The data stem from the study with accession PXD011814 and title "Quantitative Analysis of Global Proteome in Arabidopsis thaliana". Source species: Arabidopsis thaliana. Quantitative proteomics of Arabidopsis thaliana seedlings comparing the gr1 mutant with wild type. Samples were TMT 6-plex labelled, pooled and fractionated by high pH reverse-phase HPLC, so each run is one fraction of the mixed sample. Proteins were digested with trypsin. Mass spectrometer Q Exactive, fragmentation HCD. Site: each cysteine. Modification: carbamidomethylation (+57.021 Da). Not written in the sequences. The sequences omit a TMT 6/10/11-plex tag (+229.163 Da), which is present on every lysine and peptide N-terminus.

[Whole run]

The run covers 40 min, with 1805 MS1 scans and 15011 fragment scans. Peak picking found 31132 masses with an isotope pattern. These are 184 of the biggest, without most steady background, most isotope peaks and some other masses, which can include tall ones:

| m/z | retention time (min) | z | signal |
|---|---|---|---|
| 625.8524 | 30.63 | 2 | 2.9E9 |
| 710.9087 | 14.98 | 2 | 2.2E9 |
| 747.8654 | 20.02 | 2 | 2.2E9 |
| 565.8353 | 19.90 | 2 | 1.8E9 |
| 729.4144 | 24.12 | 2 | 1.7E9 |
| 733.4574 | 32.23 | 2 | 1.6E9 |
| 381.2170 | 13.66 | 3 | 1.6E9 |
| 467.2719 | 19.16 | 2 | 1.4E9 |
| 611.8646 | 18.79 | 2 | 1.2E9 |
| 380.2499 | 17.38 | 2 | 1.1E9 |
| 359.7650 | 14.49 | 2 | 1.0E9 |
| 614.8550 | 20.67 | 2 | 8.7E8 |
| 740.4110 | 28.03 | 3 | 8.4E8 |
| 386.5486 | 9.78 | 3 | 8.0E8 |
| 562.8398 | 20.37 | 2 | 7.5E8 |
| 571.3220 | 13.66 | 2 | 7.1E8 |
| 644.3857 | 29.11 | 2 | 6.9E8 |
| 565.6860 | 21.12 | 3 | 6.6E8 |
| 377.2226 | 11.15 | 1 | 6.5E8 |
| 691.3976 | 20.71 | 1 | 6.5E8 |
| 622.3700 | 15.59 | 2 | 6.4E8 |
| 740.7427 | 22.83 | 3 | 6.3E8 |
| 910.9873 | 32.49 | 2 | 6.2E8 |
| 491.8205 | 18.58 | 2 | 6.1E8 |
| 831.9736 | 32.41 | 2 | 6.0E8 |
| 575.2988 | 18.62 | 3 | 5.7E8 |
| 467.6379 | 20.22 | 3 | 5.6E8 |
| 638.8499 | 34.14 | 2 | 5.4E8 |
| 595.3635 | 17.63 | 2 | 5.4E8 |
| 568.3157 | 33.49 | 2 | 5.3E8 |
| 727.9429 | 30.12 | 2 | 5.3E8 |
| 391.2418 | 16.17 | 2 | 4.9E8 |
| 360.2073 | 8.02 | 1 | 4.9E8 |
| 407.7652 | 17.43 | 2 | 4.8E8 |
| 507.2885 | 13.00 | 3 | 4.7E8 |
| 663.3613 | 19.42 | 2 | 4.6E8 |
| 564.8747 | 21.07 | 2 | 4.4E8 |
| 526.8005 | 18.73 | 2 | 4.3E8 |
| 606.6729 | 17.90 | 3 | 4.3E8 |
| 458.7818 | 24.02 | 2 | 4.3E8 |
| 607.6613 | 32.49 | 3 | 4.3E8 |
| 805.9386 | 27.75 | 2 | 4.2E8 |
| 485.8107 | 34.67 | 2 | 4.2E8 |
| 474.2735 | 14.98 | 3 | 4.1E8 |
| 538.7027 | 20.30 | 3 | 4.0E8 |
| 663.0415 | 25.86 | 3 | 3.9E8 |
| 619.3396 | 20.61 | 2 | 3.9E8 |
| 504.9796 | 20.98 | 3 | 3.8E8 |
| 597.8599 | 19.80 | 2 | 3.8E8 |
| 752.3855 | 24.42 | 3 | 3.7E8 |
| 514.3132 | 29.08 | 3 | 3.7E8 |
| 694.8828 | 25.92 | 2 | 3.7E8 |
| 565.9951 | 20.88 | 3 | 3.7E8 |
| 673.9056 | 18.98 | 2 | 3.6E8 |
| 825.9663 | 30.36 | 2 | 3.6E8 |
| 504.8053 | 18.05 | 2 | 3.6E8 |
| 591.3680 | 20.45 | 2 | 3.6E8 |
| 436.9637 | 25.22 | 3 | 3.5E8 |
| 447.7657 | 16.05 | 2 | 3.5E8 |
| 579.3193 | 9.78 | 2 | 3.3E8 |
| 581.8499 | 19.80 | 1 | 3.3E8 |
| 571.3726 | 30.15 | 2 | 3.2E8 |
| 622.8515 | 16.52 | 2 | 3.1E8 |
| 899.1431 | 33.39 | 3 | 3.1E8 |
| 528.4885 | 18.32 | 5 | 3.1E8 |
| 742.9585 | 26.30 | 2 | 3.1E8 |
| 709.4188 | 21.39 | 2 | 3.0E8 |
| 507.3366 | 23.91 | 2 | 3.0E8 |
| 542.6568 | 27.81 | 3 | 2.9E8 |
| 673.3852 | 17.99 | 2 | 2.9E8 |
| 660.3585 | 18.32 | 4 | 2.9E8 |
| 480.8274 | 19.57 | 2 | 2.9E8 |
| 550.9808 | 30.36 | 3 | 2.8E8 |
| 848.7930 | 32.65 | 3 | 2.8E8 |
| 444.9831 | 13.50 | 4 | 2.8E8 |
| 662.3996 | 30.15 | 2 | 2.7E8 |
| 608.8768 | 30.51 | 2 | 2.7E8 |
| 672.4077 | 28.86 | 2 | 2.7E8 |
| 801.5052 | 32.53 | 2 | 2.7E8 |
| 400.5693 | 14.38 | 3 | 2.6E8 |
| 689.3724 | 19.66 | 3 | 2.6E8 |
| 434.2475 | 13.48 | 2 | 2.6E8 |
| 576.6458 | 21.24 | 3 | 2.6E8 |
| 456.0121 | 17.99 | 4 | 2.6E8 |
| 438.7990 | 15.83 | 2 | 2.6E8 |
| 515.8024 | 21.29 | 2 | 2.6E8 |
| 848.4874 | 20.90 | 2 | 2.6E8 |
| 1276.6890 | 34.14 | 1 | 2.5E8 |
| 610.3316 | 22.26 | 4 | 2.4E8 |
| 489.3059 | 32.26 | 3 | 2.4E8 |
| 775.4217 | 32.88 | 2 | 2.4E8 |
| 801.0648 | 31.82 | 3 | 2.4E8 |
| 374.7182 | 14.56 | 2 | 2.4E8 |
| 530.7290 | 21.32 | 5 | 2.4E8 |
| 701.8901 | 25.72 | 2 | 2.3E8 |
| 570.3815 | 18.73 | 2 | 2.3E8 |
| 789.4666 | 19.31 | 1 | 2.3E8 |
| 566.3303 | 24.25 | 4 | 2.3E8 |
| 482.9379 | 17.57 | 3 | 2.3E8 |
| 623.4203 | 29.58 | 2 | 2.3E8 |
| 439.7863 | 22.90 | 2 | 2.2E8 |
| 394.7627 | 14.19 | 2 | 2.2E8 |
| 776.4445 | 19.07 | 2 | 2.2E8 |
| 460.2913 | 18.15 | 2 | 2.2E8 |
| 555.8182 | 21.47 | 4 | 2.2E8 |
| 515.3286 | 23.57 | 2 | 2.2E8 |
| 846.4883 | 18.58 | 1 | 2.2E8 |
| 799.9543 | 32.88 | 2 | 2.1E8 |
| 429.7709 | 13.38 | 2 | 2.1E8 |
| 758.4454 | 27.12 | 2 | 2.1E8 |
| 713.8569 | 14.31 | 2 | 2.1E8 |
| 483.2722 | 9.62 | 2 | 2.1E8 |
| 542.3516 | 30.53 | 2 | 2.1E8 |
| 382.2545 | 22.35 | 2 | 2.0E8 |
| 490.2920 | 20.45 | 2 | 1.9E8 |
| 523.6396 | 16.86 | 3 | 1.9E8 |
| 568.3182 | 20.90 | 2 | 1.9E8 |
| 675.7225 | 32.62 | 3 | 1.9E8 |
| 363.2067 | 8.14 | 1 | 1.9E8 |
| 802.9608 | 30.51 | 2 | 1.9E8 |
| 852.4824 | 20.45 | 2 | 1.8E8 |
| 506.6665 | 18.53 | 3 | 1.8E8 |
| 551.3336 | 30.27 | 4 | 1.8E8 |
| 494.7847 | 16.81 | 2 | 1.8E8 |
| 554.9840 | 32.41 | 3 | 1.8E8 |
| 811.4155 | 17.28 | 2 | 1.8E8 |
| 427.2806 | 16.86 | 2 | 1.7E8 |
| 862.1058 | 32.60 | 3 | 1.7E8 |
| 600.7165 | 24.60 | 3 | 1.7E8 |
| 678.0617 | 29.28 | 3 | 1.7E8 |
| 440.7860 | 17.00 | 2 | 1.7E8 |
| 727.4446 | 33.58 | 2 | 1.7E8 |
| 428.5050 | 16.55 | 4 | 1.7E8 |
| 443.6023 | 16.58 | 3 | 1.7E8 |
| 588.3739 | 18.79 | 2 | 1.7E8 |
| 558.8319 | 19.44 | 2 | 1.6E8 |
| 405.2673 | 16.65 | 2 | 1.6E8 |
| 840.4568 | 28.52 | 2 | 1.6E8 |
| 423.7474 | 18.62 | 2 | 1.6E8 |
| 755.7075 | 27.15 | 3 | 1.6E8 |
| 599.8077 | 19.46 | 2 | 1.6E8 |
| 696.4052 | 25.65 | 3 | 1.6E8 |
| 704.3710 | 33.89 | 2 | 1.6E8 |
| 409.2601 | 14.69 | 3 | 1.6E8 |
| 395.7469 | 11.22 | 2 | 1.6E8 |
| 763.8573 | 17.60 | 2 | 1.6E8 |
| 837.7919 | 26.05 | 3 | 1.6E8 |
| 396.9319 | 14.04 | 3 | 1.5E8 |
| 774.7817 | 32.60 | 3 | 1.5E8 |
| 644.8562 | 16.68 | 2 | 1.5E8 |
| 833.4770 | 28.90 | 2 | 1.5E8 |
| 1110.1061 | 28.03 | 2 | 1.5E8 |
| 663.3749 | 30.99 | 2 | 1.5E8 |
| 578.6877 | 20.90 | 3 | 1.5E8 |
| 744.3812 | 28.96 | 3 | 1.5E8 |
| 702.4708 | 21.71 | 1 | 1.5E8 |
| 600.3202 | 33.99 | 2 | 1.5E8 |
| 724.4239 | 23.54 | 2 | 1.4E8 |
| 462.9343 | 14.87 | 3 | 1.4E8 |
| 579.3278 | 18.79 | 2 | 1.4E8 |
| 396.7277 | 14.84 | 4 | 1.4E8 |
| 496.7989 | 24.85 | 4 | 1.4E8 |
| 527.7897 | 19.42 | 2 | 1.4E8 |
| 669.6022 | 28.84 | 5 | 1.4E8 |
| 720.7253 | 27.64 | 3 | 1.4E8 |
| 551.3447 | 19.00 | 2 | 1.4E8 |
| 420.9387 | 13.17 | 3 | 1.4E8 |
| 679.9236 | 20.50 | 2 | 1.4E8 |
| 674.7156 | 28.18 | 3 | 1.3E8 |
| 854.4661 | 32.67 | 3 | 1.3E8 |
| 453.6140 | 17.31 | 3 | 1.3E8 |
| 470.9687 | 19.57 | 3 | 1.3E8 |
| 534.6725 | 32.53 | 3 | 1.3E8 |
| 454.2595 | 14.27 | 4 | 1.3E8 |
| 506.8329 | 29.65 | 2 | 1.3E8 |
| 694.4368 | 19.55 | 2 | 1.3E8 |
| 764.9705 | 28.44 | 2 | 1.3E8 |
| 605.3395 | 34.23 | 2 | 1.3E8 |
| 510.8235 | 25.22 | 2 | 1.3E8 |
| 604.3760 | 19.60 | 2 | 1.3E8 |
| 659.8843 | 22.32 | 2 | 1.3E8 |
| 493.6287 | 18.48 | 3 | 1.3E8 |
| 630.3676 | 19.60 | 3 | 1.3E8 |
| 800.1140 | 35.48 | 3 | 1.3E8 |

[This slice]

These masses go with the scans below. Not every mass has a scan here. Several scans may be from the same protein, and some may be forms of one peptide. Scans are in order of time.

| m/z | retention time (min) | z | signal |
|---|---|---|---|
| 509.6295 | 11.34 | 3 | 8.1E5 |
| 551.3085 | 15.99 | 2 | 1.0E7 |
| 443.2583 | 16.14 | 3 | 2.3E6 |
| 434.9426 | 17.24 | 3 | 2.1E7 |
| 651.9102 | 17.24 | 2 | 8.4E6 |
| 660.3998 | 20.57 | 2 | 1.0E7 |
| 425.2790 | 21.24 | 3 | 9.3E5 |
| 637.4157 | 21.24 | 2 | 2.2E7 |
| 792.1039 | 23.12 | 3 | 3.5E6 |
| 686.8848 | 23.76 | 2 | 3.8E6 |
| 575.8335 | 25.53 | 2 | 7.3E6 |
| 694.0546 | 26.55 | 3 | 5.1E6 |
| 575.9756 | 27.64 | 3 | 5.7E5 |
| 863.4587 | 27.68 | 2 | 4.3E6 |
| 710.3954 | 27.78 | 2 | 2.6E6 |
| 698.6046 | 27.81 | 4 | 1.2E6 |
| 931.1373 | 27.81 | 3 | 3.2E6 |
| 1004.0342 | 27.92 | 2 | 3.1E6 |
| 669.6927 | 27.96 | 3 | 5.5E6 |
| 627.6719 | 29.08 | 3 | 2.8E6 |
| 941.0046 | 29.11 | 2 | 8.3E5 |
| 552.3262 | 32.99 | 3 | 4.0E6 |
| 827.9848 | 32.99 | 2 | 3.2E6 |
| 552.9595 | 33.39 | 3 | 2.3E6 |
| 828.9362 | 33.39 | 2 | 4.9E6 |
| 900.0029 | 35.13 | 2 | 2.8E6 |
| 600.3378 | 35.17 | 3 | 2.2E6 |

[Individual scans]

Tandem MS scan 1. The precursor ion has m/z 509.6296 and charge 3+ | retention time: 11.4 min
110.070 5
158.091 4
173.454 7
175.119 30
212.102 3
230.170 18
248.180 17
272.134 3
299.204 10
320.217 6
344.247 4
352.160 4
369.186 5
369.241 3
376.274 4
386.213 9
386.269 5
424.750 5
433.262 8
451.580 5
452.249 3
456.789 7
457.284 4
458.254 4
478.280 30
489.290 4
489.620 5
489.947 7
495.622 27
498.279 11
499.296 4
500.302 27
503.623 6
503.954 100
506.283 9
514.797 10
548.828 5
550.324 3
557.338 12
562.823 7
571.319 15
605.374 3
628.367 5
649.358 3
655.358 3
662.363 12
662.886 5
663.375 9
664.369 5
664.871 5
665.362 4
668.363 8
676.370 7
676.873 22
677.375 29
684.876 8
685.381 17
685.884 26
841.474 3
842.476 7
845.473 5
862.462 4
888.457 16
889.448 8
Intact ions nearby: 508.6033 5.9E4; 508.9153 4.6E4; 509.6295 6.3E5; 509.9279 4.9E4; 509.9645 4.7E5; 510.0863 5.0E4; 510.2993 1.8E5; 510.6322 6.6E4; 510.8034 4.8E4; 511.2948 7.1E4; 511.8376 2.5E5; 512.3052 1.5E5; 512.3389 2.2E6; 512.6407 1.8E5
Peaks accounted for: 175.119 y1+ +R; 386.213 y3+ +PN; 499.296 y4+ +I; 662.363 y5+ +Y; 888.457 y7+ +PE; 571.319 y9++ +PR; 386.269 b1+ +R; 320.217 b3++ +PR; 433.262 b5++ +PE; 514.797 b6++ +Y; 676.873 b9++ +IPN; 158.091 y1-NH3+; 272.134 y2-NH3+; 369.186 y3-NH3+; 424.750 b5-NH3++; 506.283 b6-NH3++; 562.823 b7-NH3++; 668.363 b9-NH3++; 503.623 precursor-H2O+++; 503.954 precursor-NH3+++; 212.102 PN internal; 230.170 tag ion; 677.375 b9++ isotope
Possible peptides:
#1 RPRPEYIPNR (confidence 99%)

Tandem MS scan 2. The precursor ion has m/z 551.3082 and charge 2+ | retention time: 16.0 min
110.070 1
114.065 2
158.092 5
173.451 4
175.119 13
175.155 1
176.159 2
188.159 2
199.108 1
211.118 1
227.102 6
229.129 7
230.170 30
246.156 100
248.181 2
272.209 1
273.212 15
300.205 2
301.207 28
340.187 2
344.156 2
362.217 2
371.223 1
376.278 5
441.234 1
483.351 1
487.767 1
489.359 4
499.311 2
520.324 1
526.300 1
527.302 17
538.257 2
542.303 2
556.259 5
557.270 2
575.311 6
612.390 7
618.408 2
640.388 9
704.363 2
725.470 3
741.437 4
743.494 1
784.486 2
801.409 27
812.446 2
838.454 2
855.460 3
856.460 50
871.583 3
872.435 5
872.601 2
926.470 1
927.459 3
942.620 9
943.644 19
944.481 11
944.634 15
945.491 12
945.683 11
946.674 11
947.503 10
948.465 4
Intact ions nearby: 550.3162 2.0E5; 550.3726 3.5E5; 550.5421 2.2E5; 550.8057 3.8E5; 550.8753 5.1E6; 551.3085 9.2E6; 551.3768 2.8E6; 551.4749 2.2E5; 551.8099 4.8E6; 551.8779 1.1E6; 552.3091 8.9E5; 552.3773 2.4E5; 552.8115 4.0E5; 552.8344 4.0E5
Peaks accounted for: 175.119 y1+ +R; 246.156 y2+ +A; 575.311 y5+ +ITD; 801.409 y7+ +PE; 301.207 b1+ +A; 527.302 b3+ +PE; 640.388 b4+ +I; 741.437 b5+ +T; 856.460 b6+ +D; 158.092 y1-NH3+; 229.129 y2-NH3+; 344.156 y3-NH3+; 838.454 b6-H2O+; 273.212 a1+; 499.311 a3+; 612.390 a4+; 542.303 precursor-H2O++; 199.108 PE-CO internal; 227.102 PE internal; 340.187 PEI internal; 441.234 PEIT internal; 556.259 PEITD internal; 230.170 tag ion
Possible peptides:
#1 APEITDAR (confidence 99%)

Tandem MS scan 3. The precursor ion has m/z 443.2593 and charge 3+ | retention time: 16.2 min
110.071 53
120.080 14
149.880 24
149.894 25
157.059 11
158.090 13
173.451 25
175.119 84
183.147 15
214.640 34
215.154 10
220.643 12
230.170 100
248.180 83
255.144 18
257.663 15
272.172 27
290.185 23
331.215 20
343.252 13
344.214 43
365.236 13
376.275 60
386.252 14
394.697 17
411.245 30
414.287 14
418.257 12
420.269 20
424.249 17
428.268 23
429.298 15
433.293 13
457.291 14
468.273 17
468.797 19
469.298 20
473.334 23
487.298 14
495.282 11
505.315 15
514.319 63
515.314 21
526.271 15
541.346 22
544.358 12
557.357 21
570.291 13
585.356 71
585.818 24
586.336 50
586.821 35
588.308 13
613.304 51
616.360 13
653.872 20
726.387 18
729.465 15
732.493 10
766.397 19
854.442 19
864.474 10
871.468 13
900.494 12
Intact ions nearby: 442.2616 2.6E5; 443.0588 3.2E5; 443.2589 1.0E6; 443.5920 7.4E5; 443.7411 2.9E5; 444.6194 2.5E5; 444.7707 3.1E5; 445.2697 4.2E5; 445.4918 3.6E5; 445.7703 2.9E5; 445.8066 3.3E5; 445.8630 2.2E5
Peaks accounted for: 175.119 y1+ +R; 272.172 y2+ +P; 428.268 y3+ +R; 214.640 y3++; 871.468 y8+; 344.214 b1+ +N; 457.291 b2+ +I; 514.319 b3+ +G; 585.356 b4+ +A; 900.494 b7+ +LSD; 158.090 y1-NH3+; 255.144 y2-NH3+; 411.245 y3-NH3+; 526.271 y4-NH3+; 613.304 y5-NH3+; 726.387 y6-NH3+; 854.442 y8-NH3+; 429.298 a2+; 557.357 a4+; 230.170 tag ion
Possible peptides:
#1 NIGALSDRPR (confidence 99%)

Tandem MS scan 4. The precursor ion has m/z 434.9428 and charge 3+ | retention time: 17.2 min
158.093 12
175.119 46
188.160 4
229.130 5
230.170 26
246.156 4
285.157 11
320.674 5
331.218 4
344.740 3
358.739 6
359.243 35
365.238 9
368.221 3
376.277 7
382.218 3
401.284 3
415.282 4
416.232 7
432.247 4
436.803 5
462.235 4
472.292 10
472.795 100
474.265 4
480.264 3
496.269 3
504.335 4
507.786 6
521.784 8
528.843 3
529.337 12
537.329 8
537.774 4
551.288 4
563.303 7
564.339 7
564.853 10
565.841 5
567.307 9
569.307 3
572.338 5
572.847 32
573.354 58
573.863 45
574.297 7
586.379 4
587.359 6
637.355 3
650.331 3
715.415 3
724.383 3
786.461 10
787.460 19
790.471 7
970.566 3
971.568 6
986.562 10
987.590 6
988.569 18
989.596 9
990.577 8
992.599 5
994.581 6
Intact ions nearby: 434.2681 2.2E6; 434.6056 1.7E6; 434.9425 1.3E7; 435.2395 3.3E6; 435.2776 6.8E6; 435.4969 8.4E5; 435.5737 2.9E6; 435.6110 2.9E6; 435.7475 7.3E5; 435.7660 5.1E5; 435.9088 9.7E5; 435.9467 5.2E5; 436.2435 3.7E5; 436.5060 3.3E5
Peaks accounted for: 175.119 y1+ +R; 246.156 y2+ +A; 359.243 y3+ +I; 474.265 y4+ +D; 587.359 y5+ +L; 358.739 b2++ +EK; 415.282 b3++ +L; 472.795 b4++ +D; 529.337 b5++ +I; 564.853 b6++ +A; 158.093 y1-NH3+; 229.130 y2-NH3+; 331.218 a1+; 586.379 KLD internal; 230.170 tag ion
Possible peptides:
#1 EKLDIAR (confidence 90%)

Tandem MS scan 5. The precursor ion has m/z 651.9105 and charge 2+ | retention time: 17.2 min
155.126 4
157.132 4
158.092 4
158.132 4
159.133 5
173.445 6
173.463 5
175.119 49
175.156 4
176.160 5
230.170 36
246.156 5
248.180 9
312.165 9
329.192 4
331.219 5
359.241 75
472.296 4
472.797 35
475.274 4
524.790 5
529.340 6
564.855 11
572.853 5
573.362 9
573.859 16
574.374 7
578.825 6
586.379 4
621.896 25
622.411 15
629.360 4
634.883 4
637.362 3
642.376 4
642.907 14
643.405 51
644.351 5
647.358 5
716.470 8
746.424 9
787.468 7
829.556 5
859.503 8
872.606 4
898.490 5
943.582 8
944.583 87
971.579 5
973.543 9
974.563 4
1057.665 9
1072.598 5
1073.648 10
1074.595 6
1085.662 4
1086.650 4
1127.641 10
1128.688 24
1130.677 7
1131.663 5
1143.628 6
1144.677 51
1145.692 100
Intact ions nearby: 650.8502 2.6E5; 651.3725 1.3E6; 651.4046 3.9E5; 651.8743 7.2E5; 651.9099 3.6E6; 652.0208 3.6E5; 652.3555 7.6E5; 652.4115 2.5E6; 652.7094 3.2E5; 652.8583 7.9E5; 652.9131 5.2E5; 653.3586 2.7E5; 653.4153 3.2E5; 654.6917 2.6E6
Same neutral mass as scan 4, in a different charge state and at about the same time. The peaks in common include that scan's b4++, b5++, b6++, y1+, y2+ and y3+.
Peaks accounted for: 175.119 y1+ +R; 246.156 y2+ +A; 359.241 y3+ +I; 716.470 b2+ +EK; 829.556 b3+ +L; 944.583 b4+ +D; 472.797 b4++; 1057.665 b5+ +I; 529.340 b5++; 564.855 b6++ +A; 158.092 y1-NH3+; 331.219 a1+; 642.907 precursor-H2O++; 643.405 precursor-NH3++; 586.379 KLD internal; 230.170 tag ion
Possible peptides:
#1 EKLDIAR (confidence 85%)
#2 another sequence or form (confidence 15%)

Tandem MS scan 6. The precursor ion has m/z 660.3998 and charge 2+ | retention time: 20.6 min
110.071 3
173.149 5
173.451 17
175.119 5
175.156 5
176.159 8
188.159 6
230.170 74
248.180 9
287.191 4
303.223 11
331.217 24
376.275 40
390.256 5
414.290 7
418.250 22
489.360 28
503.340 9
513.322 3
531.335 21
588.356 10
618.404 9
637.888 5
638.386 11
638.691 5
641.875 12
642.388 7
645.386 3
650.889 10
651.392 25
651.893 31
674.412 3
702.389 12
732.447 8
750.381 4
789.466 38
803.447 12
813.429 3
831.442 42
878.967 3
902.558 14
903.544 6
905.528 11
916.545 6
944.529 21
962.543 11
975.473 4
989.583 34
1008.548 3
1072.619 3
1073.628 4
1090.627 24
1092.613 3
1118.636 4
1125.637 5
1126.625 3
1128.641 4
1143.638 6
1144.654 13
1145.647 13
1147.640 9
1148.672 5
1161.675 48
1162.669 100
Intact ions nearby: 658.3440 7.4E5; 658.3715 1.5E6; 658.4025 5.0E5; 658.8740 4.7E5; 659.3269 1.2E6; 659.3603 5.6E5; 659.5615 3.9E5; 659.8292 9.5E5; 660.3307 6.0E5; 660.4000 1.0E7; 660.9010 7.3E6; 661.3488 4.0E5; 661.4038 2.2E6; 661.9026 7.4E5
Peaks accounted for: 376.275 y1+ +K; 489.360 y2+ +L; 618.404 y3+ +E; 732.447 y4+ +N; 789.466 y5+ +G; 902.558 y6+ +L; 989.583 y7+ +S; 331.217 b1+ +T; 418.250 b2+ +S; 531.335 b3+ +L; 588.356 b4+ +G; 702.389 b5+ +N; 831.442 b6+ +E; 944.529 b7+ +L; 513.322 b3-H2O+; 813.429 b6-H2O+; 303.223 a1+; 390.256 a2+; 503.340 a3+; 803.447 a6+; 651.392 precursor-H2O++; 651.893 precursor-NH3++; 230.170 tag ion
Possible peptides:
#1 TSLGNELK (confidence 99%)

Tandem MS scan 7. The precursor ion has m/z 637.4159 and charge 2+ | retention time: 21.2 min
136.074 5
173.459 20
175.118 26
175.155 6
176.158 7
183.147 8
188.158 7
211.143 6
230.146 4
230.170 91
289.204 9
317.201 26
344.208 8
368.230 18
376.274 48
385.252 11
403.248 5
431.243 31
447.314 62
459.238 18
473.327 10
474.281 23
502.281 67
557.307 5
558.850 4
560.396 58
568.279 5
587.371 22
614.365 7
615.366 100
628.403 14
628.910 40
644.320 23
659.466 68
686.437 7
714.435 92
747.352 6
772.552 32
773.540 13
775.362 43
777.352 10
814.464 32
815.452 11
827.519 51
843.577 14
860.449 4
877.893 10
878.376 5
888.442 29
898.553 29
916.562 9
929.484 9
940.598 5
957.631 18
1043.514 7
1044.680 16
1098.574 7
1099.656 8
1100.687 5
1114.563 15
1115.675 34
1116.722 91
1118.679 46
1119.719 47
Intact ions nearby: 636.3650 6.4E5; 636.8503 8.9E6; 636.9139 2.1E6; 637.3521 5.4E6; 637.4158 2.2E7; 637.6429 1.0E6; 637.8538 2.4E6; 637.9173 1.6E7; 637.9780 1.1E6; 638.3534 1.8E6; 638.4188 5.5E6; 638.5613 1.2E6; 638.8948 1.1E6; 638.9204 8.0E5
Peaks accounted for: 376.274 y1+ +K; 447.314 y2+ +A; 560.396 y3+ +I; 659.466 y4+ +V; 772.552 y5+ +I; 843.577 y6+ +A; 957.631 y7+ +N; 317.201 b1+ +S; 431.243 b2+ +N; 502.281 b3+ +A; 615.366 b4+ +I; 714.435 b5+ +V; 827.519 b6+ +I; 898.553 b7+ +A; 940.598 y7-NH3+; 289.204 a1+; 403.248 a2+; 474.281 a3+; 587.371 a4+; 686.437 a5+; 628.403 precursor-H2O++; 628.910 precursor-NH3++; 230.170 tag ion
Possible peptides:
#1 SNAIVIAK (confidence 99%)
Probable co-eluting peptide: NDGGAMIPIR/2 at m/z 636.85, with 175.118 y1+; 385.252 y3+; 459.238 b2+; 644.320 b5+; 775.362 b6+; 814.464 y8+; 888.442 b7+; 929.484 y9+; 1098.574 b9+

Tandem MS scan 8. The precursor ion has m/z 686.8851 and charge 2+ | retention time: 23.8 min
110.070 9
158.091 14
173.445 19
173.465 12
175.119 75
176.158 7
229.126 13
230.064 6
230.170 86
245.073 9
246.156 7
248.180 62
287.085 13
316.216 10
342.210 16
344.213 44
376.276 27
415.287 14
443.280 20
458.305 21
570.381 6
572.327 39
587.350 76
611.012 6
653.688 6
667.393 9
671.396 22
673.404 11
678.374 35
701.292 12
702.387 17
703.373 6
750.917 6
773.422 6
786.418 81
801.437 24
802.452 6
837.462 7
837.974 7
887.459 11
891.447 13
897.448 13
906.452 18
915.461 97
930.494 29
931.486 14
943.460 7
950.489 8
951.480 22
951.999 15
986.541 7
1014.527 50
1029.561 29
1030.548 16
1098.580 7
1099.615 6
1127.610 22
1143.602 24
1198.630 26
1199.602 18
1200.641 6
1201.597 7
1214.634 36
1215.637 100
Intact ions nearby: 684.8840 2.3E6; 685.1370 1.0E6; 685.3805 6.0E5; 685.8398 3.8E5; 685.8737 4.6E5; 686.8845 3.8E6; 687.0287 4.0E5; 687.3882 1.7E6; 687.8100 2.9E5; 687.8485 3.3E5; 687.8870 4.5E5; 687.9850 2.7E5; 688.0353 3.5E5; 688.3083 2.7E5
Peaks accounted for: 175.119 y1+ +R; 246.156 y2+ +A; 458.305 y4+ +VL; 587.350 y5+ +E; 702.387 y6+ +D; 801.437 y7+ +V; 930.494 y8+ +E; 1029.561 y9+ +V; 344.213 b1+ +N; 443.280 b2+ +V; 572.327 b3+ +E; 671.396 b4+ +V; 786.418 b5+ +D; 915.461 b6+ +E; 1014.527 b7+ +V; 1127.610 b8+ +L; 158.091 y1-NH3+; 229.126 y2-NH3+; 342.210 y3-NH3+; 897.448 b6-H2O+; 316.216 a1+; 415.287 a2+; 1099.615 a8+; 678.374 precursor-NH3++; 230.170 tag ion
Possible peptides:
#1 NVEVDEVLAR (confidence 99%)

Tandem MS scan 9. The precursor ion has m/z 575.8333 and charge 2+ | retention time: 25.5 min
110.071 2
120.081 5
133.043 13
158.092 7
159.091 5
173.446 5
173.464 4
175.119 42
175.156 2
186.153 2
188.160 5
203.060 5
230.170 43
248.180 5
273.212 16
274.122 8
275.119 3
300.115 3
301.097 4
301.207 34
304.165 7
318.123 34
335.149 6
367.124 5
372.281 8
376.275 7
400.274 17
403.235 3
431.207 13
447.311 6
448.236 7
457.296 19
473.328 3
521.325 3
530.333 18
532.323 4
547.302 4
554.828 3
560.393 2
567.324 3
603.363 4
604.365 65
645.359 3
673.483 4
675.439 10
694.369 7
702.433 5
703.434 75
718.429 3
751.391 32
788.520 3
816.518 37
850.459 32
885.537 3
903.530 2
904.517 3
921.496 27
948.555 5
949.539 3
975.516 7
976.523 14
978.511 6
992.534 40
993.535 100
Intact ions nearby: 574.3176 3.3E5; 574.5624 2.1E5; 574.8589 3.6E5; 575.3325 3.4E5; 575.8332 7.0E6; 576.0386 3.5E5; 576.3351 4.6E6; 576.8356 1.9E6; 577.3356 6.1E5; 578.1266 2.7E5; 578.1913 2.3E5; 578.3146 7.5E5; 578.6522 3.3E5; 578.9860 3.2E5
Peaks accounted for: 175.119 y1+ +R; 335.149 y2+ +C; 448.236 y3+ +L; 547.302 y4+ +V; 694.369 y5+ +F; 751.391 y6+ +G; 850.459 y7+ +V; 301.207 b1+ +A; 400.274 b2+ +V; 457.296 b3+ +G; 604.365 b4+ +F; 703.434 b5+ +V; 816.518 b6+ +L; 158.092 y1-NH3+; 318.123 y2-NH3+; 431.207 y3-NH3+; 273.212 a1+; 372.281 a2+; 675.439 a5+; 788.520 a6+; 567.324 precursor-NH3++; 274.122 LC internal; 304.165 VGF internal; 403.235 VGFV internal; 120.081 Imm-F; 133.043 Imm-C(cam); 230.170 tag ion
Possible peptides:
#1 AVGFVLCR (confidence 99%)

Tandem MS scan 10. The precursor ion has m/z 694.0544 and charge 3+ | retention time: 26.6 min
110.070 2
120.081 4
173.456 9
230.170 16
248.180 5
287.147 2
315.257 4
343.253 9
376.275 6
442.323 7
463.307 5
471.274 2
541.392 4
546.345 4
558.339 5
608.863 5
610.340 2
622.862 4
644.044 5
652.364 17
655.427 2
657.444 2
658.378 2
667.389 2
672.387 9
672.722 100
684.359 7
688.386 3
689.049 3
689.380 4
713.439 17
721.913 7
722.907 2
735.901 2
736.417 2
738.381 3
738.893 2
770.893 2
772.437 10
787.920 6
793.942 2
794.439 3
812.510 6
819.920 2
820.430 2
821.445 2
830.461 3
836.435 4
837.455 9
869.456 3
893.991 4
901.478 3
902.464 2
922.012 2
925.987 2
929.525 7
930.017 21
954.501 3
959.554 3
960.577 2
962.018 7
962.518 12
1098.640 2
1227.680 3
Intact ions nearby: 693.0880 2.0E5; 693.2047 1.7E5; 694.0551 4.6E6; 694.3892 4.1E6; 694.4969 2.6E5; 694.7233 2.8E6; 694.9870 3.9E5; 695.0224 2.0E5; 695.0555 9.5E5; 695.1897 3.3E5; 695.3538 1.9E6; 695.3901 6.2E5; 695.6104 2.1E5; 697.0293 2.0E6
Peaks accounted for: 376.275 y1+ +K; 463.307 y2+ +S; 610.340 y3+ +M[Oxidation]; 836.435 y5+ +PE; 684.359 y9++; 819.920 y12++ +VGD; 869.456 y13++ +V; 343.253 b1+ +L; 442.323 b2+ +V; 541.392 b3+ +V; 713.439 b5+ +GD; 812.510 b6+ +V; 558.339 b8++ +FR; 622.862 b9++ +E; 735.901 b11++ +PE; 546.345 y3-CH4SO+; 772.437 y5-CH4SO+; 901.478 y6-CH4SO+; 652.364 y9-CH4SO++; 787.920 y12-CH4SO++; 837.455 y13-CH4SO++; 1098.640 b8-NH3+; 1227.680 b9-NH3+; 315.257 a1+; 672.722 precursor-CH4SO+++; 688.386 precursor-NH3+++; 120.081 Imm-F; 230.170 tag ion
Possible peptides:
#1 LVVGDVFREPEM[Oxidation]SK (confidence 99%)

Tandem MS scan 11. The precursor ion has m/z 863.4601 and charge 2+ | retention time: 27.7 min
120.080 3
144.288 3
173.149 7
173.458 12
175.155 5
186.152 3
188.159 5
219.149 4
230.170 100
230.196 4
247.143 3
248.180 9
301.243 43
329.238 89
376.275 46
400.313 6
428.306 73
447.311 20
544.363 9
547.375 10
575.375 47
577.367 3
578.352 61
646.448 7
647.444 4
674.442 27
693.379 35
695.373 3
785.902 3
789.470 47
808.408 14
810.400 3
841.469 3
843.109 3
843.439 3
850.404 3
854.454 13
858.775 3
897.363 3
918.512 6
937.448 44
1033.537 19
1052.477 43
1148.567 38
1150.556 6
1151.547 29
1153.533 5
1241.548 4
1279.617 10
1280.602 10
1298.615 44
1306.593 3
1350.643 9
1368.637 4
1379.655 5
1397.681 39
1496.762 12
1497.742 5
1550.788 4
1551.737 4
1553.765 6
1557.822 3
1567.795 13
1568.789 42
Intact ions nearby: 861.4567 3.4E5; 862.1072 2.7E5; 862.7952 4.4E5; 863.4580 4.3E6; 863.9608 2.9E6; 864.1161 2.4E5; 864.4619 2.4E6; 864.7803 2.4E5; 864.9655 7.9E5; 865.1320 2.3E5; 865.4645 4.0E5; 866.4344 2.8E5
Peaks accounted for: 376.275 y1+ +K; 447.311 y2+ +A; 578.352 y3+ +M; 693.379 y4+ +D; 808.408 y5+ +D; 937.448 y6+ +E; 1052.477 y7+ +D; 1151.547 y8+ +V; 1298.615 y9+ +F; 1397.681 y10+ +V; 329.238 b1+ +V; 428.306 b2+ +V; 575.375 b3+ +F; 674.442 b4+ +V; 789.470 b5+ +D; 918.512 b6+ +E; 1033.537 b7+ +D; 1148.567 b8+ +D; 1279.617 b9+ +M; 1350.643 b10+ +A; 1280.602 y9-H2O+; 301.243 a1+; 400.313 a2+; 547.375 a3+; 646.448 a4+; 854.454 precursor-H2O++; 219.149 VF-CO internal; 247.143 VF internal; 120.080 Imm-F; 230.170 tag ion
Possible peptides:
#1 VVFVDEDDMAK (confidence 99%)

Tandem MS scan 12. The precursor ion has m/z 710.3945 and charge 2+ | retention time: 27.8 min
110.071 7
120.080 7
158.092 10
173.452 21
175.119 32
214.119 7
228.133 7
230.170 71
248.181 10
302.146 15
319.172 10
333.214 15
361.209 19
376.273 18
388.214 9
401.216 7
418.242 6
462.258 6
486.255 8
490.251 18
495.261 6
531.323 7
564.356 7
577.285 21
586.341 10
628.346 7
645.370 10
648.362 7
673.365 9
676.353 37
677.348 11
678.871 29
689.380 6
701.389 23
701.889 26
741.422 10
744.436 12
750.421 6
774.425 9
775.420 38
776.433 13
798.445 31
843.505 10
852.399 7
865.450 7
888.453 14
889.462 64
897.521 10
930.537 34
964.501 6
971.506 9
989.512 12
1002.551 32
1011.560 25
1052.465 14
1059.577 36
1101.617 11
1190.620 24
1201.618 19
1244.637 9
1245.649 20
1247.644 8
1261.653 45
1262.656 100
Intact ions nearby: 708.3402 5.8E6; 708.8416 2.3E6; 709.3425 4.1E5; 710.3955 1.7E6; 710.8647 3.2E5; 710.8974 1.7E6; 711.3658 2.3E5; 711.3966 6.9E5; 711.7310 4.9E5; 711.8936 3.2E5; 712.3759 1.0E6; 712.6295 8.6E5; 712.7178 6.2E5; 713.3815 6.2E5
Peaks accounted for: 175.119 y1+ +R; 319.172 y3+ +GS; 418.242 y4+ +V; 531.323 y5+ +L; 645.370 y6+ +N; 744.436 y7+ +V; 843.505 y8+ +V; 930.537 y9+ +S; 1059.577 y10+ +E; 361.209 b1+ +M; 490.251 b2+ +E; 577.285 b3+ +S; 676.353 b4+ +V; 775.420 b5+ +V; 889.462 b6+ +N; 1002.551 b7+ +L; 1101.617 b8+ +V; 158.092 y1-NH3+; 302.146 y3-NH3+; 401.216 y4-NH3+; 628.346 y6-NH3+; 333.214 a1+; 462.258 a2+; 648.362 a4+; 701.389 precursor-H2O++; 701.889 precursor-NH3++; 214.119 VN internal; 228.133 NL internal; 230.170 tag ion
Possible peptides:
#1 MESVVNLVGSR (confidence 99%)

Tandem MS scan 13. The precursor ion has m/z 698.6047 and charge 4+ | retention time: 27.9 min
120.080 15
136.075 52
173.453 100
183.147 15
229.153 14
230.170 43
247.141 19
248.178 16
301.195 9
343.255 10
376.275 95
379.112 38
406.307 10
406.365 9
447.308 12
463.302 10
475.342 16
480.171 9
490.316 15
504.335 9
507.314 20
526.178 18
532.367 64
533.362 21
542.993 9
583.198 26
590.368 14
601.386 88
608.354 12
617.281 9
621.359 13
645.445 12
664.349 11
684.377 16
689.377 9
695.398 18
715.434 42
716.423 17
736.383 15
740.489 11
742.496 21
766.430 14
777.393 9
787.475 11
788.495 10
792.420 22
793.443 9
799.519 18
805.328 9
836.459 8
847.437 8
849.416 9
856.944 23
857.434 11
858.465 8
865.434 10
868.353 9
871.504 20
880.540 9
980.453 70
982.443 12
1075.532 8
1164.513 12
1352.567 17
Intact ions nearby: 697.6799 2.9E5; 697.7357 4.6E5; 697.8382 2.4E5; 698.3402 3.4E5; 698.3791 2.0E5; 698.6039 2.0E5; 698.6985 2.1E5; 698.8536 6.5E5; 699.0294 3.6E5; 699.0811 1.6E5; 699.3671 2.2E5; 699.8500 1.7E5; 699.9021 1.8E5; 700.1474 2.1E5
Peaks accounted for: 376.275 y1+ +K; 507.314 y2+ +M; 608.354 y3+ +T; 695.398 y4+ +S; 766.430 y5+ +A; 684.377 y8++ +KDE; 792.420 y10++ +TD; 856.944 y11++ +E; 343.255 b1+ +L; 490.316 b2+ +F; 621.359 b3+ +M; 736.383 b4+ +D; 865.434 b5+ +E; 980.453 b6+ +D; 847.437 b5-H2O+; 120.080 Imm-F; 230.170 tag ion
Possible peptides:
#1 LFMDEDVETDKDEASTMK (confidence 99%)

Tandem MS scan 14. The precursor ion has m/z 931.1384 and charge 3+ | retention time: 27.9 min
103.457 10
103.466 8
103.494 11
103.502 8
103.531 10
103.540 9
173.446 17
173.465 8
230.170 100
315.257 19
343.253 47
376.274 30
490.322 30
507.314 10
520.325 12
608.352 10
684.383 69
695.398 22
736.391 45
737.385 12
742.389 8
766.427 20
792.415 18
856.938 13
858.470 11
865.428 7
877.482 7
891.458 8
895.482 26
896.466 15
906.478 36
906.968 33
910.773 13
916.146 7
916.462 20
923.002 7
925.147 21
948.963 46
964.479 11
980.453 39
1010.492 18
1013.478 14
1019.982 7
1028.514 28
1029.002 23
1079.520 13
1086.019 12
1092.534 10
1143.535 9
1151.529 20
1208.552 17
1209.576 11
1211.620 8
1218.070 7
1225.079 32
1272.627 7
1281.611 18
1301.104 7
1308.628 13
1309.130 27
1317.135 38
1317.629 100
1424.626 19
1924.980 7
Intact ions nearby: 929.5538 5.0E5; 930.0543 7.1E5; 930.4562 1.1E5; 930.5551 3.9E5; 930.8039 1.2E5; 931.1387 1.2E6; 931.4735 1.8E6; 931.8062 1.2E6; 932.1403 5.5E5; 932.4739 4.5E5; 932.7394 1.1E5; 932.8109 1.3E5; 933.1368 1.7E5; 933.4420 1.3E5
The same neutral mass as scan 13, at another charge and at about the same time. The peaks in common include that scan's y1+, y2+, y3+, y4+, y5+, y8++, y10++ and y11++.
Peaks accounted for: 376.274 y1+ +K; 507.314 y2+ +M; 608.352 y3+ +T; 695.398 y4+ +S; 766.427 y5+ +A; 895.482 y6+ +E; 1010.492 y7+ +D; 684.383 y8++ +K; 792.415 y10++ +TD; 856.938 y11++ +E; 906.478 y12++ +V; 1028.514 y14++ +ED; 1086.019 y15++ +D; 1151.529 y16++ +M; 1225.079 y17++ +F; 343.253 b1+ +L; 490.322 b2+ +F; 736.391 b4+ +MD; 865.428 b5+ +E; 980.453 b6+ +D; 1079.520 b7+ +V; 1208.552 b8+ +E; 1424.626 b10+ +TD; 891.458 b11++ +K; 948.963 b12++ +D; 1013.478 b13++ +E; 1092.534 b15++ +AS; 877.482 y6-H2O+; 1019.982 y14-NH3++; 315.257 a1+; 925.147 precursor-H2O+++; 230.170 tag ion
Possible peptides:
#1 LFMDEDVETDKDEASTMK (confidence 99%)

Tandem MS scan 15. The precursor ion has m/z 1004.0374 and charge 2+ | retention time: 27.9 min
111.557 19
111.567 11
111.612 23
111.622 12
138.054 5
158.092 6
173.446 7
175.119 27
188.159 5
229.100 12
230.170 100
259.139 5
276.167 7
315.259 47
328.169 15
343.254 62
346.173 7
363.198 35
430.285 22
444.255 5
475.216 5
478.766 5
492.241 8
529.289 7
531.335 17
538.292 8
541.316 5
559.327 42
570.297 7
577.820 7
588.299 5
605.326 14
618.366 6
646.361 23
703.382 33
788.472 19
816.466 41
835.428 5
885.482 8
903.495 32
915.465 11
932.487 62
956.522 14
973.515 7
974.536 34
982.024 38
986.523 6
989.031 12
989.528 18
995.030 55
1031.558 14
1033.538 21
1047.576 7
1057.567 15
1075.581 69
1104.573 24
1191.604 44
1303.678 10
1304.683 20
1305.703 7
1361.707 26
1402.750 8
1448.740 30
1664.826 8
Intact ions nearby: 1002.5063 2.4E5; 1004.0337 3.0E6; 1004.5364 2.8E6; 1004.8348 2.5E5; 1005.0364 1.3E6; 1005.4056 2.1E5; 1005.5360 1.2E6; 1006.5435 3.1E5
Peaks accounted for: 175.119 y1+ +R; 276.167 y2+ +T; 363.198 y3+ +S; 492.241 y4+ +E; 605.326 y5+ +L; 835.428 y7+ +MV; 932.487 y8+ +P; 1033.538 y9+ +T; 1104.573 y10+ +A; 1191.604 y11+ +S; 1304.683 y12+ +L; 1361.707 y13+ +G; 1448.740 y14+ +S; 1664.826 y16+ +SE; 343.254 b1+ +I; 430.285 b2+ +S; 559.327 b3+ +E; 646.361 b4+ +S; 703.382 b5+ +G; 816.466 b6+ +L; 903.495 b7+ +S; 974.536 b8+ +A; 1075.581 b9+ +T; 1303.678 b11+ +PM; 1402.750 b12+ +V; 158.092 y1-NH3+; 259.139 y2-NH3+; 346.173 y3-NH3+; 475.216 y4-NH3+; 588.299 y5-NH3+; 915.465 y8-NH3+; 541.316 b3-H2O+; 885.482 b7-H2O+; 956.522 b8-H2O+; 1057.567 b9-H2O+; 315.259 a1+; 531.335 a3+; 618.366 a4+; 788.472 a6+; 995.030 precursor-H2O++; 229.100 PM internal; 328.169 PMV internal; 570.297 PMVLE internal; 230.170 tag ion
Possible peptides:
#1 ISESGLSATPMVLESTR (confidence 99%)

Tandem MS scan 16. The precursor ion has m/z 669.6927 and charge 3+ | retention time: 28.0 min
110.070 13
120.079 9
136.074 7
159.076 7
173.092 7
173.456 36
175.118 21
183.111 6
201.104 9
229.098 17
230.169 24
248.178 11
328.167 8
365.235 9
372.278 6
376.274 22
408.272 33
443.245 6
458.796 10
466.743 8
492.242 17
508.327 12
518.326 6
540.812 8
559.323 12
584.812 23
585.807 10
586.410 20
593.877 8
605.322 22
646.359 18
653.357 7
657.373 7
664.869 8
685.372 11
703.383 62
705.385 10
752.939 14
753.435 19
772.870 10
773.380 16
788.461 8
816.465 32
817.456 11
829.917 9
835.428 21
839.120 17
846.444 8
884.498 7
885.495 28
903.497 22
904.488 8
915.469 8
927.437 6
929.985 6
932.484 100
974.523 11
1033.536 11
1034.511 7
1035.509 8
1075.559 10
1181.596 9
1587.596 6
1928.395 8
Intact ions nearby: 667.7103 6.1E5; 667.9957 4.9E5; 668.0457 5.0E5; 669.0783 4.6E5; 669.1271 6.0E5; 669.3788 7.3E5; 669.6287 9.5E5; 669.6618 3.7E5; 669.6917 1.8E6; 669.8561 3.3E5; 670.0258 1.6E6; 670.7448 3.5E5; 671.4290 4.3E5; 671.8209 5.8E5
The same neutral mass as scan 15, in a different charge state and at about the same time. Recurring here: scan 15's b7+, b8+, y1+, y4+, y5+, y7+, y8+ and y9+.
Peaks accounted for: 175.118 y1+ +R; 492.242 y4+ +EST; 605.322 y5+ +L; 835.428 y7+ +MV; 932.484 y8+ +P; 466.743 y8++; 1033.536 y9+ +T; 559.323 b3+ +ISE; 646.359 b4+ +S; 703.383 b5+ +G; 816.465 b6+ +L; 903.497 b7+ +S; 974.523 b8+ +A; 915.469 y8-NH3+; 685.372 b5-H2O+; 885.495 b7-H2O+; 159.076 SA internal; 173.092 AT internal; 201.104 PM-CO internal; 229.098 PM internal; 328.167 PMV internal; 230.169 tag ion
Possible peptides:
#1 ISESGLSATPMVLESTR (confidence 99%)

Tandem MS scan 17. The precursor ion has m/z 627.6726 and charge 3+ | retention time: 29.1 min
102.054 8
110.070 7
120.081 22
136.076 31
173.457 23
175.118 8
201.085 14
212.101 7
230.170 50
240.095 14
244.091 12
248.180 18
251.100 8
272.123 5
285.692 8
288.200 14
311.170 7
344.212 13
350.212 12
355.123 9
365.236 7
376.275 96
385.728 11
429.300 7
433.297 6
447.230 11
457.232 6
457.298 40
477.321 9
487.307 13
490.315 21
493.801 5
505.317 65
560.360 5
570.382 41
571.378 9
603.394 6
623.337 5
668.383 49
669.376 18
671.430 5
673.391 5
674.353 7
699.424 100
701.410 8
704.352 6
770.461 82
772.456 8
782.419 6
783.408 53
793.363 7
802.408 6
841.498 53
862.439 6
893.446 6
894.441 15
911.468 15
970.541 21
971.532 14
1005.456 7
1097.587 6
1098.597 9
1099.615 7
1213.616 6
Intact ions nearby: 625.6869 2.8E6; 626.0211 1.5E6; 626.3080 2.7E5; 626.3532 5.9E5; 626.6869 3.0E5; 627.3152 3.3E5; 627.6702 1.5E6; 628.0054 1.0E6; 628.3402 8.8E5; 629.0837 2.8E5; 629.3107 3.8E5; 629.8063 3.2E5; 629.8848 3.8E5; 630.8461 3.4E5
Peaks accounted for: 376.275 y1+ +K; 505.317 y2+ +E; 668.383 y3+ +Y; 783.408 y4+ +D; 911.468 y5+ +Q; 344.212 b1+ +N; 457.298 b2+ +L; 570.382 b3+ +I; 699.424 b4+ +E; 770.461 b5+ +A; 841.498 b6+ +A; 970.541 b7+ +E; 1098.597 b8+ +Q; 1213.616 b9+ +D; 487.307 y2-H2O+; 894.441 y5-NH3+; 447.230 y5-H2O++; 704.352 y10-NH3++; 429.300 a2+; 671.430 a4+; 201.085 EA internal; 244.091 QD internal; 272.123 EAA internal; 102.054 Imm-E; 136.076 Imm-Y; 230.170 tag ion
Possible peptides:
#1 NLIEAAEQDYEK (confidence 99%)

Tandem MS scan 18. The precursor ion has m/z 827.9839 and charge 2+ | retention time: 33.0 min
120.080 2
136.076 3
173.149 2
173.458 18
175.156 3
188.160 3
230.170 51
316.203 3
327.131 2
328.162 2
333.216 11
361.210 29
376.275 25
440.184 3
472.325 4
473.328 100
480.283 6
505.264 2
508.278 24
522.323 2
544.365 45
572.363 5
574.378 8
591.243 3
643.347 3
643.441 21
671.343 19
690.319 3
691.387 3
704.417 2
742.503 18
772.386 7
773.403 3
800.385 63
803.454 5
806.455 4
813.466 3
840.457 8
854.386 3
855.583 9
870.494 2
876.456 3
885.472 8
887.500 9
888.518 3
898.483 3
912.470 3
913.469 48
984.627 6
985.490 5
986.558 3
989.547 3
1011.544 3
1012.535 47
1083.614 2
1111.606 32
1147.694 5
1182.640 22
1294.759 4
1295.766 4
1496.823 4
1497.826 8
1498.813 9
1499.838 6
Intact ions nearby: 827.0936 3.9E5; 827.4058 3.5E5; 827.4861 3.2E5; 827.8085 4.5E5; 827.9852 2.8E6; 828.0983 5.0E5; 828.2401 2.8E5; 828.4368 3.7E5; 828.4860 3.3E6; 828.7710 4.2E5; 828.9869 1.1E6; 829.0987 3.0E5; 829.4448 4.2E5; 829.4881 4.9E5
Peaks accounted for: 376.275 y1+ +K; 473.328 y2+ +P; 544.365 y3+ +A; 742.503 y5+ +VV; 855.583 y6+ +I; 984.627 y7+ +E; 1147.694 y8+ +Y; 1294.759 y9+ +F; 361.210 b1+ +M; 508.278 b2+ +F; 671.343 b3+ +Y; 800.385 b4+ +E; 913.469 b5+ +I; 1012.535 b6+ +V; 1111.606 b7+ +V; 1182.640 b8+ +A; 333.216 a1+; 480.283 a2+; 643.347 a3+; 772.386 a4+; 885.472 a5+; 1083.614 a7+; 440.184 FYE internal; 505.264 YEIV internal; 120.080 Imm-F; 136.076 Imm-Y; 230.170 tag ion; 1295.766 y9+ isotope
Possible peptides:
#1 MFYEIVVAPK (confidence 99%)

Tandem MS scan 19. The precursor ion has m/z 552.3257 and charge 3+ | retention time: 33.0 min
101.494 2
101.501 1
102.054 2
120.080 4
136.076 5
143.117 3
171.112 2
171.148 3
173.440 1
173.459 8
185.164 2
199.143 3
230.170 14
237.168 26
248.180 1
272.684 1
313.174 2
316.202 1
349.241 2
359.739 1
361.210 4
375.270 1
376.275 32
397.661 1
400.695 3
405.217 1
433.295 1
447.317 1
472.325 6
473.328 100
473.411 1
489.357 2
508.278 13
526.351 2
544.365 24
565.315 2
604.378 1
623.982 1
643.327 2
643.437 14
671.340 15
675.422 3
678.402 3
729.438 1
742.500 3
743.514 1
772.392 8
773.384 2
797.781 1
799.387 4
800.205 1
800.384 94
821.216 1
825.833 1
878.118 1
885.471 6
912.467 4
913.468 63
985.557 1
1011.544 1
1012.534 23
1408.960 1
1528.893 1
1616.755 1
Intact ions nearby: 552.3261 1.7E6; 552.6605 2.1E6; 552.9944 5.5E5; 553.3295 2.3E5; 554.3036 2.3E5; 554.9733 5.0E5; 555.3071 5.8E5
The same neutral mass as scan 18, at another charge and at about the same time. Recurring here: scan 18's b3+, b4+, b5+, b6+, y1+, y2+, y3+ and y5+.
Peaks accounted for: 376.275 y1+ +K; 473.328 y2+ +P; 237.168 y2++; 544.365 y3+ +A; 272.684 y3++; 643.437 y4+ +V; 742.500 y5+ +V; 361.210 b1+ +M; 508.278 b2+ +F; 671.340 b3+ +Y; 800.384 b4+ +E; 913.468 b5+ +I; 1012.534 b6+ +V; 526.351 y3-H2O+; 772.392 a4+; 885.471 a5+; 143.117 VA-CO internal; 171.112 VA internal; 171.148 VV-CO internal; 199.143 VV internal; 102.054 Imm-E; 120.080 Imm-F; 136.076 Imm-Y; 230.170 tag ion
Possible peptides:
#1 MFYEIVVAPK (confidence 99%)

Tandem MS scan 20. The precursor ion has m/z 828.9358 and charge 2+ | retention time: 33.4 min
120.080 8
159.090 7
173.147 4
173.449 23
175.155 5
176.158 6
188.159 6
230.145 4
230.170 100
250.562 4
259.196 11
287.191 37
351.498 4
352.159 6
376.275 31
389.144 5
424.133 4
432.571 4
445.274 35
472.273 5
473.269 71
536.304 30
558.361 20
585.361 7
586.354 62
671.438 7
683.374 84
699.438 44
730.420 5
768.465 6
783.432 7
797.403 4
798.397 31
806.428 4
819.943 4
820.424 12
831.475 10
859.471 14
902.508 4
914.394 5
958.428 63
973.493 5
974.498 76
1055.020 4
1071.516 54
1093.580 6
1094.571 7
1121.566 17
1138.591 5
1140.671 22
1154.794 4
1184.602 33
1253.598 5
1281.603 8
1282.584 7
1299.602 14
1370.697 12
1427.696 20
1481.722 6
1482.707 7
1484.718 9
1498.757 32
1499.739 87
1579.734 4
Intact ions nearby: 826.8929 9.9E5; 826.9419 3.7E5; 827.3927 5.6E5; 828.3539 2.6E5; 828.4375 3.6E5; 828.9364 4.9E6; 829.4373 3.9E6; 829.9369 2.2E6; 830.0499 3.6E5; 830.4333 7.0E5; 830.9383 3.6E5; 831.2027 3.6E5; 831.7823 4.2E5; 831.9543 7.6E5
Peaks accounted for: 376.275 y1+ +K; 536.304 y2+ +C; 683.374 y3+ +F; 798.397 y4+ +D; 958.428 y5+ +C; 1071.516 y6+ +L; 1184.602 y7+ +L; 1370.697 y8+ +W; 287.191 b1+ +G; 473.269 b2+ +W; 586.354 b3+ +L; 699.438 b4+ +L; 859.471 b5+ +C; 974.498 b6+ +D; 1121.566 b7+ +F; 1281.603 b8+ +C; 259.196 a1+; 445.274 a2+; 558.361 a3+; 831.475 a5+; 1253.598 a8+; 820.424 precursor-NH3++; 120.080 Imm-F; 159.090 Imm-W; 230.170 tag ion
Possible peptides:
#1 GWLLCDFCK (confidence 99%)

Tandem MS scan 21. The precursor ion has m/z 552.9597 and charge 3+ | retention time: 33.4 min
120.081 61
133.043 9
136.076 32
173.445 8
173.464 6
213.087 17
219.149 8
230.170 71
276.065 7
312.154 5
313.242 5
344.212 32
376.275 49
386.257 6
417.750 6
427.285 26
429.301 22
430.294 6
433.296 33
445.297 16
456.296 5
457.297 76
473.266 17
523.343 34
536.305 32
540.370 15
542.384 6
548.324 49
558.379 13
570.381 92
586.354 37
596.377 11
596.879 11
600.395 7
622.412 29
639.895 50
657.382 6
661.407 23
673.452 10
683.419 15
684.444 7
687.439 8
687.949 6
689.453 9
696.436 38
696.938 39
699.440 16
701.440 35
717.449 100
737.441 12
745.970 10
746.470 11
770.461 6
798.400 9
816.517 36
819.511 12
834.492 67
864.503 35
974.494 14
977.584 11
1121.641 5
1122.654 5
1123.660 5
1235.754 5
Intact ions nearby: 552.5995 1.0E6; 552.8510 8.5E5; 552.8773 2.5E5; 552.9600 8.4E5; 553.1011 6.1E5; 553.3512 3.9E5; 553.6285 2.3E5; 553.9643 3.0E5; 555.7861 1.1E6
The same neutral mass as scan 20, in a different charge state and at about the same time. Recurring here: scan 20's b2+, b3+, b4+, b6+, y1+, y2+ and y4+.
Peaks accounted for: 376.275 y1+ +K; 536.305 y2+ +C; 798.400 y4+ +DF; 473.266 b2+ +GW; 586.354 b3+ +L; 699.440 b4+ +L; 974.494 b6+ +CD; 120.081 Imm-F; 133.043 Imm-C(cam); 230.170 tag ion
Possible peptides:
#1 GWLLCDFCK (confidence 99%)

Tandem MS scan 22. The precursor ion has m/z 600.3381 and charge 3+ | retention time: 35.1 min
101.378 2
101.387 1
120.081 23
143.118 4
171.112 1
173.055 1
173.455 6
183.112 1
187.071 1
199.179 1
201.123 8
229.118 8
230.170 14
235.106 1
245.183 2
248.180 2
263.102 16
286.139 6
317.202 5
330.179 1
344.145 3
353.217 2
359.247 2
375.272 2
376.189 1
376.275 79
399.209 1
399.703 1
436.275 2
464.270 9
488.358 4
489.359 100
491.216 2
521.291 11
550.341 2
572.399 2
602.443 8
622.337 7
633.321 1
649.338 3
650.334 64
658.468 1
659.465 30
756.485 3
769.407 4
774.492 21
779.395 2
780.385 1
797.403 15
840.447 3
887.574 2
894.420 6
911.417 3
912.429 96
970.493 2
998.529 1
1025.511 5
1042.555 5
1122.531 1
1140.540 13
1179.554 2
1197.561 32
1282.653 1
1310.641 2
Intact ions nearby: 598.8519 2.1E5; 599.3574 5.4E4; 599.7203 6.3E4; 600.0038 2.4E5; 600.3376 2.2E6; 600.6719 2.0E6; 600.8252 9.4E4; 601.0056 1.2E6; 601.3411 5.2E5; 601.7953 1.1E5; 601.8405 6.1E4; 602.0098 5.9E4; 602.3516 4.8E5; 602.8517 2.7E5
Peaks accounted for: 376.275 y1+ +K; 489.359 y2+ +L; 245.183 y2++; 602.443 y3+ +L; 659.465 y4+ +G; 774.492 y5+ +D; 887.574 y6+ +L; 317.202 b1+ +S; 464.270 b2+ +F; 521.291 b3+ +G; 650.334 b4+ +E; 797.403 b5+ +F; 912.429 b6+ +D; 1025.511 b7+ +L; 1140.540 b8+ +D; 1197.561 b9+ +G; 1310.641 b10+ +L; 359.247 y1-NH3+; 756.485 y5-H2O+; 779.395 b5-H2O+; 894.420 b6-H2O+; 1122.531 b8-H2O+; 1179.554 b9-H2O+; 436.275 a2+; 622.337 a4+; 769.407 a5+; 1282.653 a10+; 143.118 GL-CO internal; 171.112 GL internal; 173.055 DG internal; 187.071 GE internal; 201.123 DL-CO internal; 229.118 DL internal; 235.106 FD-CO internal; 263.102 FD internal; 286.139 LDG internal; 344.145 DLD internal; 376.189 FDL internal; 491.216 FDLD internal; 120.081 Imm-F; 230.170 tag ion
Possible peptides:
#1 SFGEFDLDGLLK (confidence 99%)

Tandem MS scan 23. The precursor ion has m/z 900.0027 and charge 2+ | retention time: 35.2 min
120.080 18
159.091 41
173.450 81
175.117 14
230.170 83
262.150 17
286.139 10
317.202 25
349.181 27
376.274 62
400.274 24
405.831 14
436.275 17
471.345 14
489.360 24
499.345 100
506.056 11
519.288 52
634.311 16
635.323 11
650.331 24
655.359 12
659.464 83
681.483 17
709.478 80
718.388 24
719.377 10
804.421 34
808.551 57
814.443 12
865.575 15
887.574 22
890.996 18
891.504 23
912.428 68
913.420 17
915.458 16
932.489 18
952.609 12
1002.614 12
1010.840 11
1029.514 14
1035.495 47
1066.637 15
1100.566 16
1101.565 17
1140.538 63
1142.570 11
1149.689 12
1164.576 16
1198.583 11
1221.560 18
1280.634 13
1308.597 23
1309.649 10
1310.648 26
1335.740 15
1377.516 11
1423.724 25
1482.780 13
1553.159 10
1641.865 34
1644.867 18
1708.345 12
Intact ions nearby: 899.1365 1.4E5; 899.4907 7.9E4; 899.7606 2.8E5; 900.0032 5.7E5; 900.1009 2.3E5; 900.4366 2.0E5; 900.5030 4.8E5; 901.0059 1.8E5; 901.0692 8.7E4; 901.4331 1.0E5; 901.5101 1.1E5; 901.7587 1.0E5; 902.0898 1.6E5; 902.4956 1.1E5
Same neutral mass as scan 22, in a different charge state and at about the same time. Shared peaks include scan 22's b4+, b6+, b8+, b10+, y1+, y2+, y4+ and y6+.
Peaks accounted for: 376.274 y1+ +K; 489.360 y2+ +L; 659.464 y4+ +GL; 887.574 y6+ +LD; 1002.614 y7+ +D; 1335.740 y10+ +GEF; 1482.780 y11+ +F; 317.202 b1+ +S; 650.331 b4+ +FGE; 912.428 b6+ +FD; 1140.538 b8+ +LD; 1310.648 b10+ +GL; 1423.724 b11+ +L; 471.345 y2-H2O+; 436.275 a2+; 890.996 precursor-H2O++; 286.139 LDG internal; 120.080 Imm-F; 230.170 tag ion; 891.504 precursor-H2O++ isotope
Possible peptides:
#1 SFGEFDLDGLLK (confidence 99%)

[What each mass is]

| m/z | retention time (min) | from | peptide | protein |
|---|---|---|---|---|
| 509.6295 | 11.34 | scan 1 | RPRPEYIPNR | IPMS1 |
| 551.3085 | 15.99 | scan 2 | APEITDAR | At3g02880 |
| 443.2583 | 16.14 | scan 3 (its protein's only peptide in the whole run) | NIGALSDRPR | ENGASE1 (rests on one peptide) |
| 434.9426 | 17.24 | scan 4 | EKLDIAR | IPMS1 (or a close relative) |
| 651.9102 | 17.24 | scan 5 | EKLDIAR | IPMS1 (or a close relative) |
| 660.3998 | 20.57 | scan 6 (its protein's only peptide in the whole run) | TSLGNELK | CYP706A1 (rests on one peptide) |
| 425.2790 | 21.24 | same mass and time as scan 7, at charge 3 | SNAIVIAK | hypothetical protein (A0A7G2EHA6) |
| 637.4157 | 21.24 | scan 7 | SNAIVIAK | hypothetical protein (A0A7G2EHA6) |
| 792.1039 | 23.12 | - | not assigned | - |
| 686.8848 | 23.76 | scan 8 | NVEVDEVLAR | hypothetical protein (A0A7G2EHA6) |
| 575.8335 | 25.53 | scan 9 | AVGFVLCR | hypothetical protein (A0A7G2E8N7) |
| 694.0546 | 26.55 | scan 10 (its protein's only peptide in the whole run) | LVVGDVFREPEM[Oxidation]SK | TMN12 (rests on one peptide) |
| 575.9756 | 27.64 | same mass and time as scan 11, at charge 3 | VVFVDEDDMAK | hypothetical protein (A0A7G2F2L7) |
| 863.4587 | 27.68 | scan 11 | VVFVDEDDMAK | hypothetical protein (A0A7G2F2L7) |
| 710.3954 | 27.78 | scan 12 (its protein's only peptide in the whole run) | MESVVNLVGSR | ABC4 (rests on one peptide) |
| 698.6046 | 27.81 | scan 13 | LFMDEDVETDKDEASTMK | hypothetical protein (A0A7G2F2L7) |
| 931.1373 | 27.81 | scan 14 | LFMDEDVETDKDEASTMK | hypothetical protein (A0A7G2F2L7) |
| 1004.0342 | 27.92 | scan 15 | ISESGLSATPMVLESTR | hypothetical protein (A0A7G2F2L7) |
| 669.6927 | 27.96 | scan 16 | ISESGLSATPMVLESTR | hypothetical protein (A0A7G2F2L7) |
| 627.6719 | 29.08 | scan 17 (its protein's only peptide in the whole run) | NLIEAAEQDYEK | CPN60B3 (rests on one peptide) |
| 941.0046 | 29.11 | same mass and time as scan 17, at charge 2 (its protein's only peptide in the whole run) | NLIEAAEQDYEK | CPN60B3 (rests on one peptide) |
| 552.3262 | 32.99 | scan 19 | MFYEIVVAPK | hypothetical protein (A0A7G2EHA6) |
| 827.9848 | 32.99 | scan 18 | MFYEIVVAPK | hypothetical protein (A0A7G2EHA6) |
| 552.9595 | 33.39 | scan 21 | GWLLCDFCK | hypothetical protein (A0A7G2E8N7) |
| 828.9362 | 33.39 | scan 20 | GWLLCDFCK | hypothetical protein (A0A7G2E8N7) |
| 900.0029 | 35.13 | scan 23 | SFGEFDLDGLLK | At3g02880 (or a close relative) |
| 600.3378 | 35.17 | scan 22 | SFGEFDLDGLLK | At3g02880 (or a close relative) |

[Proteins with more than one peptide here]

- Scans 1, 4 and 5: 2 peptides of 2-isopropylmalate synthase 1, chloroplastic (IPMS1, Q9LPR4). These scans cover residues 73-82 and 111-117 of its 631 residues. 1 of the peptides could also come from a close relative.
- Scans 2, 22 and 23: 2 peptides of Probable inactive receptor kinase At3g02880 (At3g02880, Q9M8T0). These scans cover residues 334-345 and 509-516 of its 627 residues. 1 of the peptides could also come from a close relative.
- Scans 7, 8, 18 and 19: 3 peptides of hypothetical protein (AT9943_LOCUS8524, A0A7G2EHA6). These scans cover residues 383-392, 407-416 and 497-504 of its 1212 residues.
- Scans 9, 20 and 21: 2 peptides of hypothetical protein (AT9943_LOCUS7566, A0A7G2E8N7). These scans cover residues 112-120 and 142-149 of its 170 residues.
- Scans 11, 13, 14, 15 and 16: 3 peptides of hypothetical protein (AT9943_LOCUS15496, A0A7G2F2L7). These scans cover residues 191-201, 334-350 and 449-466 of its 594 residues.